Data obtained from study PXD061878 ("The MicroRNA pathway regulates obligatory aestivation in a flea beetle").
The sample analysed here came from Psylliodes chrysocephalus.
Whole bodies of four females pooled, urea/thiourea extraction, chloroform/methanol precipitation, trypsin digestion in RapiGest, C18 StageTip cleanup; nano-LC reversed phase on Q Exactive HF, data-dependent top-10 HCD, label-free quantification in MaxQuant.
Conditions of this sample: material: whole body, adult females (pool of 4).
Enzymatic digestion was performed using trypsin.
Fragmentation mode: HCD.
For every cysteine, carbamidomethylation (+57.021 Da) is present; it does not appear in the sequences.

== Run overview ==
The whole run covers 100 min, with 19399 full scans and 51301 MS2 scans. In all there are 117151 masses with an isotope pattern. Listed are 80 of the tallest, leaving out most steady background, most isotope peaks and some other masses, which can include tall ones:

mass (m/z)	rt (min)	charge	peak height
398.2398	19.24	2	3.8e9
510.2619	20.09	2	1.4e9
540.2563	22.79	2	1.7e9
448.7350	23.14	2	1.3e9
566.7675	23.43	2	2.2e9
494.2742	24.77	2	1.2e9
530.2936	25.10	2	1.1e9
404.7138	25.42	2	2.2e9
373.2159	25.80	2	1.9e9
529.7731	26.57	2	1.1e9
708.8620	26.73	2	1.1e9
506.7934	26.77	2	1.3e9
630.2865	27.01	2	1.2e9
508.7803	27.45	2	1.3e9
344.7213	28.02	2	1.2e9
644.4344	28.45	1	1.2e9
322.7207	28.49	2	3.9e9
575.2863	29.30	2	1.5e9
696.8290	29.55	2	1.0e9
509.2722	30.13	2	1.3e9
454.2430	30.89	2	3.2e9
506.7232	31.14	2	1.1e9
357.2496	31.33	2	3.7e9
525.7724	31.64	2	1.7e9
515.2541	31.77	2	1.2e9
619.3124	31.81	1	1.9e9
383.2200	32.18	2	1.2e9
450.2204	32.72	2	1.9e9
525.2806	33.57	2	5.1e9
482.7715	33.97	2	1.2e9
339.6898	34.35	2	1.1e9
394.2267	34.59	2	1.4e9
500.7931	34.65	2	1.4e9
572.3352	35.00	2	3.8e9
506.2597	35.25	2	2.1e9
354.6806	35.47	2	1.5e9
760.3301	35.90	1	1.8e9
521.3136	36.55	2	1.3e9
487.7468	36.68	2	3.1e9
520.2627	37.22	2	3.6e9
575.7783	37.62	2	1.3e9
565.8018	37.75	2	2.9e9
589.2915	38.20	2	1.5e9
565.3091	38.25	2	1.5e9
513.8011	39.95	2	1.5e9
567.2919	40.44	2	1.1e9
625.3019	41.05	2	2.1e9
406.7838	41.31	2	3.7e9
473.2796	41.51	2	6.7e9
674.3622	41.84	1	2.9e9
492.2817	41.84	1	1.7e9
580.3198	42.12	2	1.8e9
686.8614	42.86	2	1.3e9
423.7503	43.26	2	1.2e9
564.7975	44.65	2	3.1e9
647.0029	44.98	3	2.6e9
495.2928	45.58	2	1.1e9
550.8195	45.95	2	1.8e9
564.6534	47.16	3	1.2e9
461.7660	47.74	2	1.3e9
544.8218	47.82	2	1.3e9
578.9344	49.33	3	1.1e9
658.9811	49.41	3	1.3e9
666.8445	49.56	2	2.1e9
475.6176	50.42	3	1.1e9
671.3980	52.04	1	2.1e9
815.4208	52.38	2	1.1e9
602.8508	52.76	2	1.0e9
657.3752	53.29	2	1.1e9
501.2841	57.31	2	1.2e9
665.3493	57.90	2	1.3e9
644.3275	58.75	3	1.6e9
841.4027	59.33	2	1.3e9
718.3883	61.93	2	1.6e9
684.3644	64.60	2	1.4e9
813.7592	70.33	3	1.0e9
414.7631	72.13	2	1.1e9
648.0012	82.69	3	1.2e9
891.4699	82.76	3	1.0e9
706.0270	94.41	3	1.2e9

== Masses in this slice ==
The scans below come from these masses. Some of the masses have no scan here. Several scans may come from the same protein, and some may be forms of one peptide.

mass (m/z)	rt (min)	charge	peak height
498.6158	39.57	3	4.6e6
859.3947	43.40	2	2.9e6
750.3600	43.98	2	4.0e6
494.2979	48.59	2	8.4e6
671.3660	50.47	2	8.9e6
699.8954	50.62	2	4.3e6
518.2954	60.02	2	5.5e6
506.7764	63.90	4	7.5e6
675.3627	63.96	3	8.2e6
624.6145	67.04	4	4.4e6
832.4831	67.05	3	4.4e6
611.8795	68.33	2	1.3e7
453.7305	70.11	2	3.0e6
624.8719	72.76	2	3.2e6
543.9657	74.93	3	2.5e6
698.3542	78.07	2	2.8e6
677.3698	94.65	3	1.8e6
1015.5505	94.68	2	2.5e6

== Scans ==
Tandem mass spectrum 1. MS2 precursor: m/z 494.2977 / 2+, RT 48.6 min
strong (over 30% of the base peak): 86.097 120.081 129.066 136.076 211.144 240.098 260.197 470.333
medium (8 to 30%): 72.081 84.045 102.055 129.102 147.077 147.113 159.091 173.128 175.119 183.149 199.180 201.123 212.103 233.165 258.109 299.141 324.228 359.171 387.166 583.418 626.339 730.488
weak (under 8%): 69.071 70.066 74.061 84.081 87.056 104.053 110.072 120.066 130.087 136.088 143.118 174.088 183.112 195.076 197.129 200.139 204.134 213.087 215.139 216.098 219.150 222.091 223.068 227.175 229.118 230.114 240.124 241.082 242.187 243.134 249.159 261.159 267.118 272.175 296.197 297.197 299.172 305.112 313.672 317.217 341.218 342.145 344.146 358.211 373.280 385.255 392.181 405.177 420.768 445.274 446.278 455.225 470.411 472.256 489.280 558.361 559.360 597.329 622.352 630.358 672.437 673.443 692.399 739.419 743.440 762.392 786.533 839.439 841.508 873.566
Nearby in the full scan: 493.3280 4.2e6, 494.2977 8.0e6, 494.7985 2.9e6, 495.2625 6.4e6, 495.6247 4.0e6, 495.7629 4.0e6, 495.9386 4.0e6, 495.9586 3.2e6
Sequence: EQFIPIIK - 0.99
Source protein: NAD(P)H-hydrate epimerase (PSYICH_LOCUS5399, A0A9P0CRE9)
Peak identities: 70.066 immonium P, 84.045 immonium E-H2O, 84.081 immonium K-NH3, 86.097 immonium L/I, 102.055 a1, 120.081 immonium F, 129.102 y1-H2O, 130.087 y1-NH3, 147.113 y1, 183.149 int. IP-CO, 199.180 int. II-CO, 211.144 int. IP, 227.175 int. II, 230.114 a2, 233.165 int. FI-CO, 240.098 b2-H2O, 241.082 b2-NH3, 242.187 y2-H2O, 258.109 b2, 260.197 y2, 261.159 int. FI, 324.228 int. IPI, 358.211 int. FIP, 373.280 y3, 387.166 b3-H2O, 405.177 b3, 470.333 y4, 583.418 y5, 730.488 y6

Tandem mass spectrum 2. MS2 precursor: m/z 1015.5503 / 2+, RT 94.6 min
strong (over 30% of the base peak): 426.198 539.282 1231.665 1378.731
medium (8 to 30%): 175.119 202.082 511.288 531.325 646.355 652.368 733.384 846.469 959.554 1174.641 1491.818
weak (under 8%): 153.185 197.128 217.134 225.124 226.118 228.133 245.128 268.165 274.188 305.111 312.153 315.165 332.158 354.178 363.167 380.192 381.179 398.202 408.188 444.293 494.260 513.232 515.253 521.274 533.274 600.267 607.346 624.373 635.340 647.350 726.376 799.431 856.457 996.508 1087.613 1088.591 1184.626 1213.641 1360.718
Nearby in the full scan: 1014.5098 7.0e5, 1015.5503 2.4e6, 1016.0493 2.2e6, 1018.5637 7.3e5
Sequence: [Gln->pyro-Glu]-QLSNLIFGSQLLSDSGLVR - 0.99
Source protein: ER membrane protein complex subunit 1 (PSYICH_LOCUS14449, A0A9P0D858)
Peak identities: 175.119 y1, 197.128 a2, 202.082 int. SN, 225.124 b2, 228.133 int. NL, 274.188 y2, 312.153 b3, 315.165 int. LSN, 398.202 a4, 408.188 b4-H2O, 426.198 b4, 444.293 y4, 511.288 a5, 521.274 b5-H2O, 531.325 y5, 539.282 b5, 624.373 a6, 635.340 b6-NH3, 646.355 y6, 652.368 b6, 733.384 y7, 799.431 b7, 846.469 y8, 856.457 b8, 959.554 y9, 1087.613 y10, 1174.641 y11, 1184.626 b11, 1231.665 y12, 1360.718 y13-H2O, 1378.731 y13, 1491.818 y14

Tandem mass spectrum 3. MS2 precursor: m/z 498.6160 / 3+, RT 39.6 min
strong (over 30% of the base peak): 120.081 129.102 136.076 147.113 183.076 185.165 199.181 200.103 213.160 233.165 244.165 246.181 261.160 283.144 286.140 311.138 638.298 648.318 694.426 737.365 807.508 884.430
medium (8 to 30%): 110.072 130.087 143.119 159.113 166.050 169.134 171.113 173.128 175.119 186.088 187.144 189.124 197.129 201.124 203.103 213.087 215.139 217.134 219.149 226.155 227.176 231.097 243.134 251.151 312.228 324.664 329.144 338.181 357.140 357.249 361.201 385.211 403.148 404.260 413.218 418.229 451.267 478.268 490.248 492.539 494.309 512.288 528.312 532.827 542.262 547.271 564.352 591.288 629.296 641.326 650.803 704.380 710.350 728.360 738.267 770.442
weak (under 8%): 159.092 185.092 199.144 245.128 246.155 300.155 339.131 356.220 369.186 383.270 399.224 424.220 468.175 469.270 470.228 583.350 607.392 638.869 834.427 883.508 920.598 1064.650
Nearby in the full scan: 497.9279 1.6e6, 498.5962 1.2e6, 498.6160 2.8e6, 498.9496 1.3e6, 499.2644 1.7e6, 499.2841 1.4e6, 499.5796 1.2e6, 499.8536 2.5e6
Sequence: AQETGSIISLHLPK - 0.99
Source protein: Serine/threonine-protein phosphatase PGAM5, mitochondrial (PSYICH_LOCUS9132, A0A9P0CTH6)
Peak identities: 110.072 immonium H, 129.102 y1-H2O, 130.087 y1-NH3, 147.113 y1, 183.076 b2-NH3, 200.103 b2, 226.155 y2-H2O, 244.165 y2, 311.138 b3-H2O, 329.144 b3, 338.181 int. SLH, 357.249 y3, 404.260 y7++, 451.267 int. ISLH, 494.309 y4, 532.827 y10++, 583.350 y11++, 607.392 y5, 638.869 y12-H2O++, 694.426 y6, 807.508 y7, 920.598 y8, 1064.650 y10
Probably mixed in: LFVCSFPK, 2+, precursor 499.26. Ions: 261.160 b2, 478.268 y4, 638.298 y5, 737.365 y6, 884.430 y7

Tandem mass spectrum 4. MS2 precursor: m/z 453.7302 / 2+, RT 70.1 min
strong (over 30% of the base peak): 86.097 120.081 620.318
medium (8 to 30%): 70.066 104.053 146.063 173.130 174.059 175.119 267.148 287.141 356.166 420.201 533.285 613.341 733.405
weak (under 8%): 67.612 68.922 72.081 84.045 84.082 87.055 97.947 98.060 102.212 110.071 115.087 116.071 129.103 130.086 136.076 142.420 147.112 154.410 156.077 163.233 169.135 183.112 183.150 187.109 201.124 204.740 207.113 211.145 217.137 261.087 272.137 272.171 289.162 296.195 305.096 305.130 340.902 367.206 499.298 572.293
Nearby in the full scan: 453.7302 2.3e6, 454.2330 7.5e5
Sequence: [Acetyl]-MLSLMNR - 0.99
Source protein: ADP-ribosylation factor-like protein 8B-A (PSYICH_LOCUS15228, A0A9P0D696)
Peak identities: 86.097 immonium L/I, 87.055 immonium N, 104.053 immonium M, 146.063 a1, 173.130 int. LS-CO, 174.059 b1, 175.119 y1, 183.112 int. LS-H2O, 201.124 int. LS, 267.148 y4++, 272.137 y2-NH3, 287.141 b2, 289.162 y2, 356.166 b3-H2O, 367.206 y6++, 420.201 y3, 533.285 y4, 620.318 y5, 733.405 y6

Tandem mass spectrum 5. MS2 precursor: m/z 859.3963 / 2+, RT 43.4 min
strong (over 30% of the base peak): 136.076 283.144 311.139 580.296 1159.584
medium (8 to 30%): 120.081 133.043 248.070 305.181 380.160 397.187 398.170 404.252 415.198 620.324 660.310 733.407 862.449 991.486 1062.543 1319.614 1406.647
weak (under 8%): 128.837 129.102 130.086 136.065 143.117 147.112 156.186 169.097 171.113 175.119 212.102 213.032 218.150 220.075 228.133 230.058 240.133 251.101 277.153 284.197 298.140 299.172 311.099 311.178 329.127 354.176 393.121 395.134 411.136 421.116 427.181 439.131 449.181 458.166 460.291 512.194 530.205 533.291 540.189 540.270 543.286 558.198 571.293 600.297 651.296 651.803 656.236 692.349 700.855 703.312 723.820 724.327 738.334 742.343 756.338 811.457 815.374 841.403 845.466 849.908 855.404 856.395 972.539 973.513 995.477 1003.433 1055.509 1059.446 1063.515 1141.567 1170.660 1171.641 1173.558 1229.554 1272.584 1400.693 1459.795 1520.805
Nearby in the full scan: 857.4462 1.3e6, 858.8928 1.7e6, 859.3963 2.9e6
Sequence: none found

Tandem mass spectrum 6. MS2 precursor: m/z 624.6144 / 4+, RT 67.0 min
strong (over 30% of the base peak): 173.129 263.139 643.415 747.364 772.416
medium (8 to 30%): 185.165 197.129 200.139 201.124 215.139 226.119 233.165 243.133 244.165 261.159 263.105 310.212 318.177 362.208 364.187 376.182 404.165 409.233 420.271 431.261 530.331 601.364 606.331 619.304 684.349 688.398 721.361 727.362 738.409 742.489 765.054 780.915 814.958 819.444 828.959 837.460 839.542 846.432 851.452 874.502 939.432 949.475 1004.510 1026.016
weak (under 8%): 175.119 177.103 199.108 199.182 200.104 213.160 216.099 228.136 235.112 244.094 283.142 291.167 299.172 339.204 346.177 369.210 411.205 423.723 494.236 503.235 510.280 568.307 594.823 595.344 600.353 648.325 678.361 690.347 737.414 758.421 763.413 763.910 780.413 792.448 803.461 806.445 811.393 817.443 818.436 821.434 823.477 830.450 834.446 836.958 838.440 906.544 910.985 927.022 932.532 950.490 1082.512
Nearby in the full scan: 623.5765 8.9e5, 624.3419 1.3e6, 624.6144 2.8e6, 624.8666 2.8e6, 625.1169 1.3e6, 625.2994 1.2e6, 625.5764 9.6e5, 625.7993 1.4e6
Sequence: NELHNLLDKPQLAGIPVLVLGNK - 0.99
Source protein: ADP-ribosylation factor-like protein 8B-A (PSYICH_LOCUS15228, A0A9P0D696)
Peak identities: 216.099 a2, 244.094 b2, 261.159 y2, 310.212 int. IPV, 318.177 y3, 339.204 int. PQL, 420.271 y8++, 431.261 y4, 494.236 b4, 530.331 y5, 643.415 y6, 721.361 b6, 742.489 y7, 763.413 b14-H2O++, 763.910 b14-NH3++, 772.416 b14++, 828.959 b15++, 834.446 b7, 839.542 y8, 927.022 b17++, 949.475 b8

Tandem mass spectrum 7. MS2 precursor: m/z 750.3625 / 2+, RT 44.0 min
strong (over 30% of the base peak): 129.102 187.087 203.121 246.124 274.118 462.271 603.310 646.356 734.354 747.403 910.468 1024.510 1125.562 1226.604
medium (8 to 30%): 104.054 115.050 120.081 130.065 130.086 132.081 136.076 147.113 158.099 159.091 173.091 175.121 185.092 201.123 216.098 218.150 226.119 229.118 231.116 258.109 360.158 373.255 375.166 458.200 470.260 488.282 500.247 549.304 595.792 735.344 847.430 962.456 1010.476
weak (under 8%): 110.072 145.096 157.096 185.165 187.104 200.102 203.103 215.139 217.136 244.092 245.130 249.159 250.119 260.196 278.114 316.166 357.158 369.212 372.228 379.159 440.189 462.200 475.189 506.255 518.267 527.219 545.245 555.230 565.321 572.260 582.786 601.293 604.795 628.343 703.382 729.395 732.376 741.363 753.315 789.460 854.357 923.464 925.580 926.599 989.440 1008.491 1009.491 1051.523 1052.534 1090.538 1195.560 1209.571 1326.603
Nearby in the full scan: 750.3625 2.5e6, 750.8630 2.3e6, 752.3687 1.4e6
Sequence: SWTTNYTPSPFAK - 0.99
Source protein: Serine/threonine-protein phosphatase PGAM5, mitochondrial (PSYICH_LOCUS9132, A0A9P0CTH6)
Peak identities: 120.081 immonium F, 129.102 y1-H2O, 130.086 y1-NH3, 136.076 immonium Y, 147.113 y1, 157.096 int. PS-CO, 159.091 immonium W, 185.092 int. PS, 201.123 y2-NH3, 203.103 int. TT, 216.098 int. TN, 218.150 y2, 245.130 int. PF, 246.124 a2, 250.119 int. NY-CO, 274.118 b2, 278.114 int. NY, 316.166 int. PFA, 357.158 b3-H2O, 375.166 b3, 379.159 int. TNY, 458.200 b4-H2O, 462.271 y4, 500.247 int. PSPFA, 549.304 y5, 604.795 y11-H2O++, 628.343 y6-H2O, 646.356 y6, 729.395 y7-H2O, 741.363 precursor-H2O++, 747.403 y7, 753.315 b6, 910.468 y8, 1024.510 y9, 1125.562 y10, 1209.571 y11-NH3, 1226.604 y11

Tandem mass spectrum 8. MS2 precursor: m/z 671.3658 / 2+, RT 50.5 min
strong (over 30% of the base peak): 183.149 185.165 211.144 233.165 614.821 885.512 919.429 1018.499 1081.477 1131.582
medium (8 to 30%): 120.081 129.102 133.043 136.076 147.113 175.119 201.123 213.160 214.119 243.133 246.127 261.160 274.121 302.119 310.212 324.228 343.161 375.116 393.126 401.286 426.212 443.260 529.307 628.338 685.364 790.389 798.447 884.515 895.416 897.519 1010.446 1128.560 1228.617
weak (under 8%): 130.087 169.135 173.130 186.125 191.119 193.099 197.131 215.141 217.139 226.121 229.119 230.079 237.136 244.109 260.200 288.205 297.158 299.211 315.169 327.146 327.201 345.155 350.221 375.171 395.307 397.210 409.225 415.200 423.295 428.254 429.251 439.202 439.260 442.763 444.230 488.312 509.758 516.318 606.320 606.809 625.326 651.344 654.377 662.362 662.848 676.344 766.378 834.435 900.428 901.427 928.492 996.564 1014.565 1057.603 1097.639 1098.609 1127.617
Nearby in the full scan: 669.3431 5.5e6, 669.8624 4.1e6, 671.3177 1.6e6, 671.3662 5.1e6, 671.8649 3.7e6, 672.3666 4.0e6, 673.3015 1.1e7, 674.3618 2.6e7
Sequence: IPIVENCDLLR - 0.99
Source protein: Serine/threonine-protein phosphatase PGAM5, mitochondrial (PSYICH_LOCUS9132, A0A9P0CTH6)
Peak identities: 133.043 immonium C(cam), 175.119 y1, 183.149 a2, 185.165 int. IV-CO, 201.123 int. VE-CO, 211.144 b2, 213.160 int. IV, 229.119 int. VE, 288.205 y2, 310.212 int. PIV, 324.228 b3, 343.161 int. VEN, 401.286 y3, 423.295 b4, 509.758 y8++, 516.318 y4, 614.821 y10++, 662.362 precursor-H2O++, 662.848 precursor-NH3++, 676.344 y5, 790.389 y6, 901.427 y7-H2O, 919.429 y7, 1018.499 y8, 1131.582 y9

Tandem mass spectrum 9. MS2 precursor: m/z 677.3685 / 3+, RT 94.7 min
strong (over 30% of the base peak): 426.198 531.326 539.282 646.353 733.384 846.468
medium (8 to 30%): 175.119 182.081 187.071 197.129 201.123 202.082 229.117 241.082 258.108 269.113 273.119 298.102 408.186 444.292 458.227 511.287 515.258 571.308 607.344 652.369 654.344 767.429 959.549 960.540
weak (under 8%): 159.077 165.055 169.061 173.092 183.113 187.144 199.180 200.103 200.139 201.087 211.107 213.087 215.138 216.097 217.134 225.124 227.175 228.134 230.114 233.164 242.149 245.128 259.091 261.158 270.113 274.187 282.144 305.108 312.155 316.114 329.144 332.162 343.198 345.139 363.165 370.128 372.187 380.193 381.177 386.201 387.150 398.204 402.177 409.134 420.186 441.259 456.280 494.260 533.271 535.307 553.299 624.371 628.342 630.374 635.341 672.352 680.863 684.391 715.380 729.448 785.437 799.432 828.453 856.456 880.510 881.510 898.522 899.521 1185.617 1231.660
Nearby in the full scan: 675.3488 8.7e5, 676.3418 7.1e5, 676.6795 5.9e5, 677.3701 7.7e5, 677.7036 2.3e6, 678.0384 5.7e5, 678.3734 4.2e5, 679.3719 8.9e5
The same neutral mass as scan 2, in a different charge state and at about the same time. The peaks in common include scan 2's y2, y4, y5, y6, y7, y8, y9 and y12.
Sequence: [Gln->pyro-Glu]-QLSNLIFGSQLLSDSGLVR - 0.99
Source protein: ER membrane protein complex subunit 1 (PSYICH_LOCUS14449, A0A9P0D858)
Peak identities: 175.119 y1, 183.113 int. LS-H2O, 197.129 a2, 199.180 int. LI-CO, 200.139 int. NL-CO, 201.123 int. LS, 202.082 int. SN, 216.097 int. SQ, 225.124 b2, 227.175 int. LI, 228.134 int. NL, 233.164 int. IF-CO, 242.149 int. QL, 261.158 int. IF, 273.119 int. GSQ, 274.187 y2, 312.155 b3, 386.201 int. GSQL, 398.204 a4, 408.186 b4-H2O, 420.186 int. FGSQ, 426.198 b4, 444.292 y4, 511.287 a5, 531.326 y5, 535.307 y10-H2O++, 539.282 b5, 624.371 a6, 628.342 y6-H2O, 635.341 b6-NH3, 646.353 y6, 652.369 b6, 680.863 y13-H2O++, 715.380 y7-H2O, 733.384 y7, 799.432 b7, 828.453 y8-H2O, 846.468 y8, 856.456 b8, 959.549 y9, 1231.660 y12

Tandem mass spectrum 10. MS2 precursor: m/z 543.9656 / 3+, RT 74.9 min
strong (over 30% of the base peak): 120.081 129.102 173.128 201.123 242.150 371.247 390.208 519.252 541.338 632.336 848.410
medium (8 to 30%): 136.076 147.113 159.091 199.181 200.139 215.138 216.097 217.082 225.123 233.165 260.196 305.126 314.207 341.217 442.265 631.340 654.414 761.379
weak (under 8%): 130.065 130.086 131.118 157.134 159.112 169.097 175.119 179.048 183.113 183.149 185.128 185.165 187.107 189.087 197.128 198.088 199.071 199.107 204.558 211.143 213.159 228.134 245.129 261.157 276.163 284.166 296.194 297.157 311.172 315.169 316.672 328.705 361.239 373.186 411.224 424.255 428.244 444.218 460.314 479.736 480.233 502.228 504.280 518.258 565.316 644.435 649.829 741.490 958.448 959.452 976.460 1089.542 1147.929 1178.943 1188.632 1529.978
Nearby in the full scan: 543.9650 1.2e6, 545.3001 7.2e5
Sequence: SLIQVLQSELENTR - 0.99
Source protein: Ubiquitin conjugation factor E4 B (PSYICH_LOCUS10568, A0A9P0CV37)
Peak identities: 173.128 a2, 175.119 y1, 183.113 b2-H2O, 185.165 int. VL-CO, 189.087 int. SE-CO, 198.088 int. QS-H2O, 199.071 int. SE-H2O, 200.139 int. QV-CO, 201.123 b2, 213.159 int. VL, 216.097 int. QS, 217.082 int. SE, 228.134 int. QV, 242.150 int. IQ, 276.163 y2, 296.194 b3-H2O, 314.207 b3, 316.672 y5++, 341.217 int. IQV, 373.186 y3-NH3, 390.208 y3, 424.255 b4-H2O, 442.265 b4, 479.736 y8-H2O++, 480.233 y8-H2O++ iso1, 502.228 y4-NH3, 519.252 y4, 541.338 b5, 632.336 y5, 654.414 b6, 761.379 y6, 848.410 y7, 958.448 y8-H2O, 959.452 y8-NH3, 976.460 y8, 1089.542 y9, 1188.632 y10

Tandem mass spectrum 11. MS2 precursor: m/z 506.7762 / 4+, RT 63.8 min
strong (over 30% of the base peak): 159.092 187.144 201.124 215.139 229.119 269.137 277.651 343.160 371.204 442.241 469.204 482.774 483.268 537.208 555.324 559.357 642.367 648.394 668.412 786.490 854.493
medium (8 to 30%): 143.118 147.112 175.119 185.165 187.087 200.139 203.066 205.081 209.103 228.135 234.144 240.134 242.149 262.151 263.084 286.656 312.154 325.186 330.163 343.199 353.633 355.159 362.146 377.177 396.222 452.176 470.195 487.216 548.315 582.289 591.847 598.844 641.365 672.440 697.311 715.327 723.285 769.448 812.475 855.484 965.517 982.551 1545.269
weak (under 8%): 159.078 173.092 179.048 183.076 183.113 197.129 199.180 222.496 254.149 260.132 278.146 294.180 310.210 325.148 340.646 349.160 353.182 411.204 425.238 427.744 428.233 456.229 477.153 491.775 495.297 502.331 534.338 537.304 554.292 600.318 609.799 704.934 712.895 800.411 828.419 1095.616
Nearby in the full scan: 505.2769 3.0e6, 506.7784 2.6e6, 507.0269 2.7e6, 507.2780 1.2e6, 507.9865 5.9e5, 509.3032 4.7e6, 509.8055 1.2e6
Sequence: EKDNIDITLQWLIAHSK - 0.99
Source protein: ADP-ribosylation factor-like protein 8B-A (PSYICH_LOCUS15228, A0A9P0D696)
Peak identities: 147.112 y1, 159.092 immonium W, 187.087 b3++, 234.144 y2, 240.134 b2-H2O, 325.186 int. TLQ-H2O, 343.160 int. DNI, 343.199 int. TLQ, 349.160 b6-H2O++, 355.159 b3-H2O, 371.204 y3, 427.744 y7++, 428.233 int. LQW, 442.241 y4, 456.229 b8-H2O++, 469.204 b4-H2O, 470.195 b4-NH3, 482.774 y8-H2O++, 483.268 y8-NH3++, 487.216 b4, 491.775 y8++, 537.304 y5-H2O, 548.315 y9++, 555.324 y5, 582.289 b5-H2O, 598.844 y10++, 668.412 y6, 697.311 b6-H2O, 712.895 y12++, 715.327 b6, 769.448 y13++, 800.411 a7, 828.419 b7, 854.493 y7, 965.517 y8-NH3, 982.551 y8, 1095.616 y9

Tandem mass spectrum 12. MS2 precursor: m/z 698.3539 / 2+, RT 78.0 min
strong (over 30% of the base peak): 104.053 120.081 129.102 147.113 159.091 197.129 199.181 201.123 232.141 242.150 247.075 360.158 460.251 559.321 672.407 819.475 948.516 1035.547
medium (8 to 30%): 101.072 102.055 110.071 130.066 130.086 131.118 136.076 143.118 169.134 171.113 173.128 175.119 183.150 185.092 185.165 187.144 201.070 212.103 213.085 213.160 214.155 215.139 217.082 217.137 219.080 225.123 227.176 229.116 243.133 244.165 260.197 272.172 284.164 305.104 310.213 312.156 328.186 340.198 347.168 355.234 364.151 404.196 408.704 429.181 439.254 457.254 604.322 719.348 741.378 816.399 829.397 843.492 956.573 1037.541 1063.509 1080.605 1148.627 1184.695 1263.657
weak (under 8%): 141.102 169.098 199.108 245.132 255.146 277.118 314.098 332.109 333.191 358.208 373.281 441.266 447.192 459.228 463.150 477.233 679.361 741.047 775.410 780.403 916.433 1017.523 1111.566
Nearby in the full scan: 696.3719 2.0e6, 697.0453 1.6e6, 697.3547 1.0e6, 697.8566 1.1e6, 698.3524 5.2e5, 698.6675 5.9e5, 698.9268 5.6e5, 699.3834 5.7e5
Sequence: MDISEFLVLDGR selected as M+1 - 0.99
Source protein: ER membrane protein complex subunit 1 (PSYICH_LOCUS14449, A0A9P0D858)
Peak identities: 102.055 immonium E, 104.053 immonium M, 120.081 immonium F, 175.119 y1, 219.080 a2, 232.141 y2, 247.075 b2, 328.186 int. VLD, 347.168 y3, 360.158 b3, 364.151 int. SEF, 429.181 b4-H2O, 447.192 b4, 460.251 y4, 477.233 int. ISEF, 559.321 y5, 672.407 y6, 819.475 y7, 948.516 y8, 1035.547 y9, 1148.627 y10, 1263.657 y11

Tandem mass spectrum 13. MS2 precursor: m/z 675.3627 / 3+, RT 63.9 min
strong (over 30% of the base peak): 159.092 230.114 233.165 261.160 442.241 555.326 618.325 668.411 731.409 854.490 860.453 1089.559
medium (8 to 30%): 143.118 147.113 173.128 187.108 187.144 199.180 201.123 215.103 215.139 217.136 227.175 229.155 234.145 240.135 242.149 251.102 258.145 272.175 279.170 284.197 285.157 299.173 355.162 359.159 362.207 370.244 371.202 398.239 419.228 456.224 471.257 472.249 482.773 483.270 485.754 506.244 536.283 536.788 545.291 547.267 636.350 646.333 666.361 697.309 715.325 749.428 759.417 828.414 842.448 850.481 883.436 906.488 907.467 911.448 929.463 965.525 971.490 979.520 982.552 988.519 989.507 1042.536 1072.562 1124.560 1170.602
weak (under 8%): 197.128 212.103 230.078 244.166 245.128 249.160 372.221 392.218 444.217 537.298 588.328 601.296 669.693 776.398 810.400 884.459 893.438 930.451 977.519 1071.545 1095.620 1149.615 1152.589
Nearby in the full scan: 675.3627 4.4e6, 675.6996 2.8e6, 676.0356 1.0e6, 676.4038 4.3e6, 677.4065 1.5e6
The same neutral mass as scan 11, in a different charge state and at about the same time. Shared peaks include that scan's y2, y3, y4, y5, y6, y7, y8 and y9.
Sequence: EKDNIDITLQWLIAHSK - 0.99
Source protein: ADP-ribosylation factor-like protein 8B-A (PSYICH_LOCUS15228, A0A9P0D696)
Peak identities: 147.113 y1, 159.092 immonium W, 234.145 y2, 240.135 b2-H2O, 258.145 b2, 355.162 b3-H2O, 371.202 y3, 442.241 y4, 456.224 b8-H2O++, 471.257 int. KDNI, 482.773 y8-H2O++, 483.270 y8-NH3++, 555.326 y5, 668.411 y6, 669.693 precursor-NH3+++, 697.309 b6-H2O, 715.325 b6, 810.400 b7-H2O, 828.414 b7, 854.490 y7, 911.448 b8-H2O, 929.463 b8, 965.525 y8-NH3, 982.552 y8, 1042.536 b9, 1095.620 y9, 1152.589 b10-H2O, 1170.602 b10

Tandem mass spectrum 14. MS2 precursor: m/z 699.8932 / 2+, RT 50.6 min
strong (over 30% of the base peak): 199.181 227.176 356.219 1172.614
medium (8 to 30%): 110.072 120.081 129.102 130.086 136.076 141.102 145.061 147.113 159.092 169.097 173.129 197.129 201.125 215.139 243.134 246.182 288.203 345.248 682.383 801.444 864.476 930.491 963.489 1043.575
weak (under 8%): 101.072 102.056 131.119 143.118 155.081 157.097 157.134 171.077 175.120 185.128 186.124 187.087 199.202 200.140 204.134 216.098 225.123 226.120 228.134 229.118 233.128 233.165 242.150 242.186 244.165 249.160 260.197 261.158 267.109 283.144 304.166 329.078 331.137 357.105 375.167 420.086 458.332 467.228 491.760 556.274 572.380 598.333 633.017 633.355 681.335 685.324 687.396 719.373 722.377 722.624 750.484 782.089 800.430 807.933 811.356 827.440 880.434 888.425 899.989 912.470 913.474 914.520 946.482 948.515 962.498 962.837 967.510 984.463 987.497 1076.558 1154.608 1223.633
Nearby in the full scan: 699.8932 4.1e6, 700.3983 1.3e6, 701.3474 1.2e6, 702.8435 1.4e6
Sequence: LIEIENDNLVVK - 0.99
Source protein: ER membrane protein complex subunit 1 (PSYICH_LOCUS14449, A0A9P0D858)
Peak identities: 102.056 immonium E, 129.102 y1-H2O, 130.086 y1-NH3, 147.113 y1, 199.181 a2, 200.140 int. NL-CO, 215.139 int. IE-CO, 225.123 int. IE-H2O, 227.176 b2, 228.134 int. NL, 243.134 int. IE, 246.182 y2, 345.248 y3, 356.219 b3, 458.332 y4, 572.380 y5, 598.333 b5, 687.396 y6, 801.444 y7, 912.470 y8-H2O, 913.474 y8-NH3, 930.491 y8, 1043.575 y9, 1154.608 y10-H2O, 1172.614 y10

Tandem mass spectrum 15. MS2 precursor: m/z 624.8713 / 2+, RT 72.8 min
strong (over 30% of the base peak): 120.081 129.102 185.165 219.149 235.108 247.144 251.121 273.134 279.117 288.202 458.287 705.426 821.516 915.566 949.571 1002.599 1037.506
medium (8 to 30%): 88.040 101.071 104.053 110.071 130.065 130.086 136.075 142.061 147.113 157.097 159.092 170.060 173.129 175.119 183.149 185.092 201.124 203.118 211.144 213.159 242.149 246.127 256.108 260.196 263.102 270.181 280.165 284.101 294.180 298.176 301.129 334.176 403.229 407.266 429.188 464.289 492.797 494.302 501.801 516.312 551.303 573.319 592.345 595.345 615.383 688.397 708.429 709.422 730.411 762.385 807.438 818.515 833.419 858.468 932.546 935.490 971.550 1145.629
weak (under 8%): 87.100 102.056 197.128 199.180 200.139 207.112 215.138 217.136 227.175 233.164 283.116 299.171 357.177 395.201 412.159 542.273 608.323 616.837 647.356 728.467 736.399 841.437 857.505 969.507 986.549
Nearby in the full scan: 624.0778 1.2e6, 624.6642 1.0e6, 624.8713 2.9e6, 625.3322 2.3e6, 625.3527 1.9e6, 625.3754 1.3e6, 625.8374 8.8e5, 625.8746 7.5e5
Sequence: VFSPILQGLFK - 0.99
Source protein: Ubiquitin conjugation factor E4 B (PSYICH_LOCUS10568, A0A9P0CV37)
Peak identities: 101.071 immonium Q, 120.081 immonium F, 129.102 y1-H2O, 130.086 y1-NH3, 147.113 y1, 219.149 a2, 247.144 b2, 280.165 int. SPI-H2O, 294.180 y2, 298.176 int. SPI, 299.171 int. LQG, 334.176 b3, 407.266 y3, 458.287 y8++, 464.289 y4, 492.797 y9-H2O++, 501.801 y9++, 592.345 y5, 688.397 y6-NH3, 705.426 y6, 818.515 y7, 915.566 y8, 1002.599 y9
Probably mixed in: NWQLITSFLK, 2+, precursor 625.35. Ions: 260.196 y2, 301.129 b2, 429.188 b3, 542.273 b4, 595.345 y5, 708.429 y6, 821.516 y7, 949.571 y8

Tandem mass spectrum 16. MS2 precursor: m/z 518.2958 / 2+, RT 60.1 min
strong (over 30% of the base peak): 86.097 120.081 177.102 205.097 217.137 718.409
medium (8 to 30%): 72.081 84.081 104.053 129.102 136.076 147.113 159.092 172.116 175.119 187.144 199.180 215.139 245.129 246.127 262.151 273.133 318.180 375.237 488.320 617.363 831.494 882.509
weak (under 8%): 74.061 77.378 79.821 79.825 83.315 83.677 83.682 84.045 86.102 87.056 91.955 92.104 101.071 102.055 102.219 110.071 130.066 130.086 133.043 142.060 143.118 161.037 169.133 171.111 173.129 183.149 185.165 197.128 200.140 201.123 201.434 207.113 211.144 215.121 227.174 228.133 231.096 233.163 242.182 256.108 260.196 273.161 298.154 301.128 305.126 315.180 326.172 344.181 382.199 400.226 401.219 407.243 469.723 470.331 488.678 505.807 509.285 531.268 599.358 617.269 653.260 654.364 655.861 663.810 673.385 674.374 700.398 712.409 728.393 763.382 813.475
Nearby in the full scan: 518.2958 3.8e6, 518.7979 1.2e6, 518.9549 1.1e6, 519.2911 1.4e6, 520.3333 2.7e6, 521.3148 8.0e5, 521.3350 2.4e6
Sequence: GFLTELISR - 0.99
Source protein: Ubiquitin conjugation factor E4 B (PSYICH_LOCUS10568, A0A9P0CV37)
Peak identities: 74.061 immonium T, 84.045 immonium E-H2O, 86.097 immonium L/I, 102.055 immonium E, 120.081 immonium F, 173.129 int. IS-CO, 175.119 y1, 177.102 a2, 187.144 int. LT-CO, 197.128 int. LT-H2O, 199.180 int. LI-CO, 201.123 int. IS, 205.097 b2, 215.139 int. LT, 227.174 int. LI, 231.096 int. TE, 262.151 y2, 318.180 b3, 326.172 int. LTE-H2O, 344.181 int. LTE, 375.237 y3, 401.219 b4-H2O, 407.243 y7-H2O++, 488.320 y4, 509.285 precursor-H2O++, 617.363 y5, 700.398 y6-H2O, 718.409 y6, 813.475 y7-H2O, 831.494 y7

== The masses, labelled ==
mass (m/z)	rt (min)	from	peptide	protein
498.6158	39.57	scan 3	AQETGSIISLHLPK	Serine/threonine-protein phosphatase PGAM5, mitochondrial (A0A9P0CTH6)
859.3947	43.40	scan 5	not assigned	-
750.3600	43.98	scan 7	SWTTNYTPSPFAK	Serine/threonine-protein phosphatase PGAM5, mitochondrial (A0A9P0CTH6)
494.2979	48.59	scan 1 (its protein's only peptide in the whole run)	EQFIPIIK	NAD(P)H-hydrate epimerase (A0A9P0CRE9) (rests on one peptide)
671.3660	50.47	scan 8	IPIVENCDLLR	Serine/threonine-protein phosphatase PGAM5, mitochondrial (A0A9P0CTH6)
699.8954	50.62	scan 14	LIEIENDNLVVK	ER membrane protein complex subunit 1 (A0A9P0D858)
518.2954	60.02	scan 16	GFLTELISR	Ubiquitin conjugation factor E4 B (A0A9P0CV37)
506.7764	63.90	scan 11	EKDNIDITLQWLIAHSK	ADP-ribosylation factor-like protein 8B-A (A0A9P0D696)
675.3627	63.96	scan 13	EKDNIDITLQWLIAHSK	ADP-ribosylation factor-like protein 8B-A (A0A9P0D696)
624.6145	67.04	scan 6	NELHNLLDKPQLAGIPVLVLGNK	ADP-ribosylation factor-like protein 8B-A (A0A9P0D696)
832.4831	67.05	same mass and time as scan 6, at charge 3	NELHNLLDKPQLAGIPVLVLGNK	ADP-ribosylation factor-like protein 8B-A (A0A9P0D696)
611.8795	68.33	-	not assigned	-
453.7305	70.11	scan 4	[Acetyl]-MLSLMNR	ADP-ribosylation factor-like protein 8B-A (A0A9P0D696)
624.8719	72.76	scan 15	VFSPILQGLFK	Ubiquitin conjugation factor E4 B (A0A9P0CV37)
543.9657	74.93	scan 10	SLIQVLQSELENTR	Ubiquitin conjugation factor E4 B (A0A9P0CV37)
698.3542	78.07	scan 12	MDISEFLVLDGR selected as M+1	ER membrane protein complex subunit 1 (A0A9P0D858)
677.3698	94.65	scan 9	[Gln->pyro-Glu]-QLSNLIFGSQLLSDSGLVR	ER membrane protein complex subunit 1 (A0A9P0D858)
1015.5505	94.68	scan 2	[Gln->pyro-Glu]-QLSNLIFGSQLLSDSGLVR	ER membrane protein complex subunit 1 (A0A9P0D858)

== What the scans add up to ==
- Scans 2, 9, 12 and 14: 3 peptides of ER membrane protein complex subunit 1 (PSYICH_LOCUS14449, A0A9P0D858). These scans cover residues 127-138, 249-260 and 405-423 of its 890 residues.
- Scans 3, 7 and 8: 3 peptides of Serine/threonine-protein phosphatase PGAM5, mitochondrial (PSYICH_LOCUS9132, A0A9P0CTH6). These scans cover residues 34-46 and 142-166 of its 279 residues.
- Scans 4, 6, 11 and 13: 3 peptides of ADP-ribosylation factor-like protein 8B-A (PSYICH_LOCUS15228, A0A9P0D696). These scans cover residues 1-7, 109-131 and 166-182 of its 186 residues.
- Scans 10, 15 and 16: 3 peptides of Ubiquitin conjugation factor E4 B (PSYICH_LOCUS10568, A0A9P0CV37). These scans cover residues 360-368, 379-389 and 480-493 of its 1158 residues.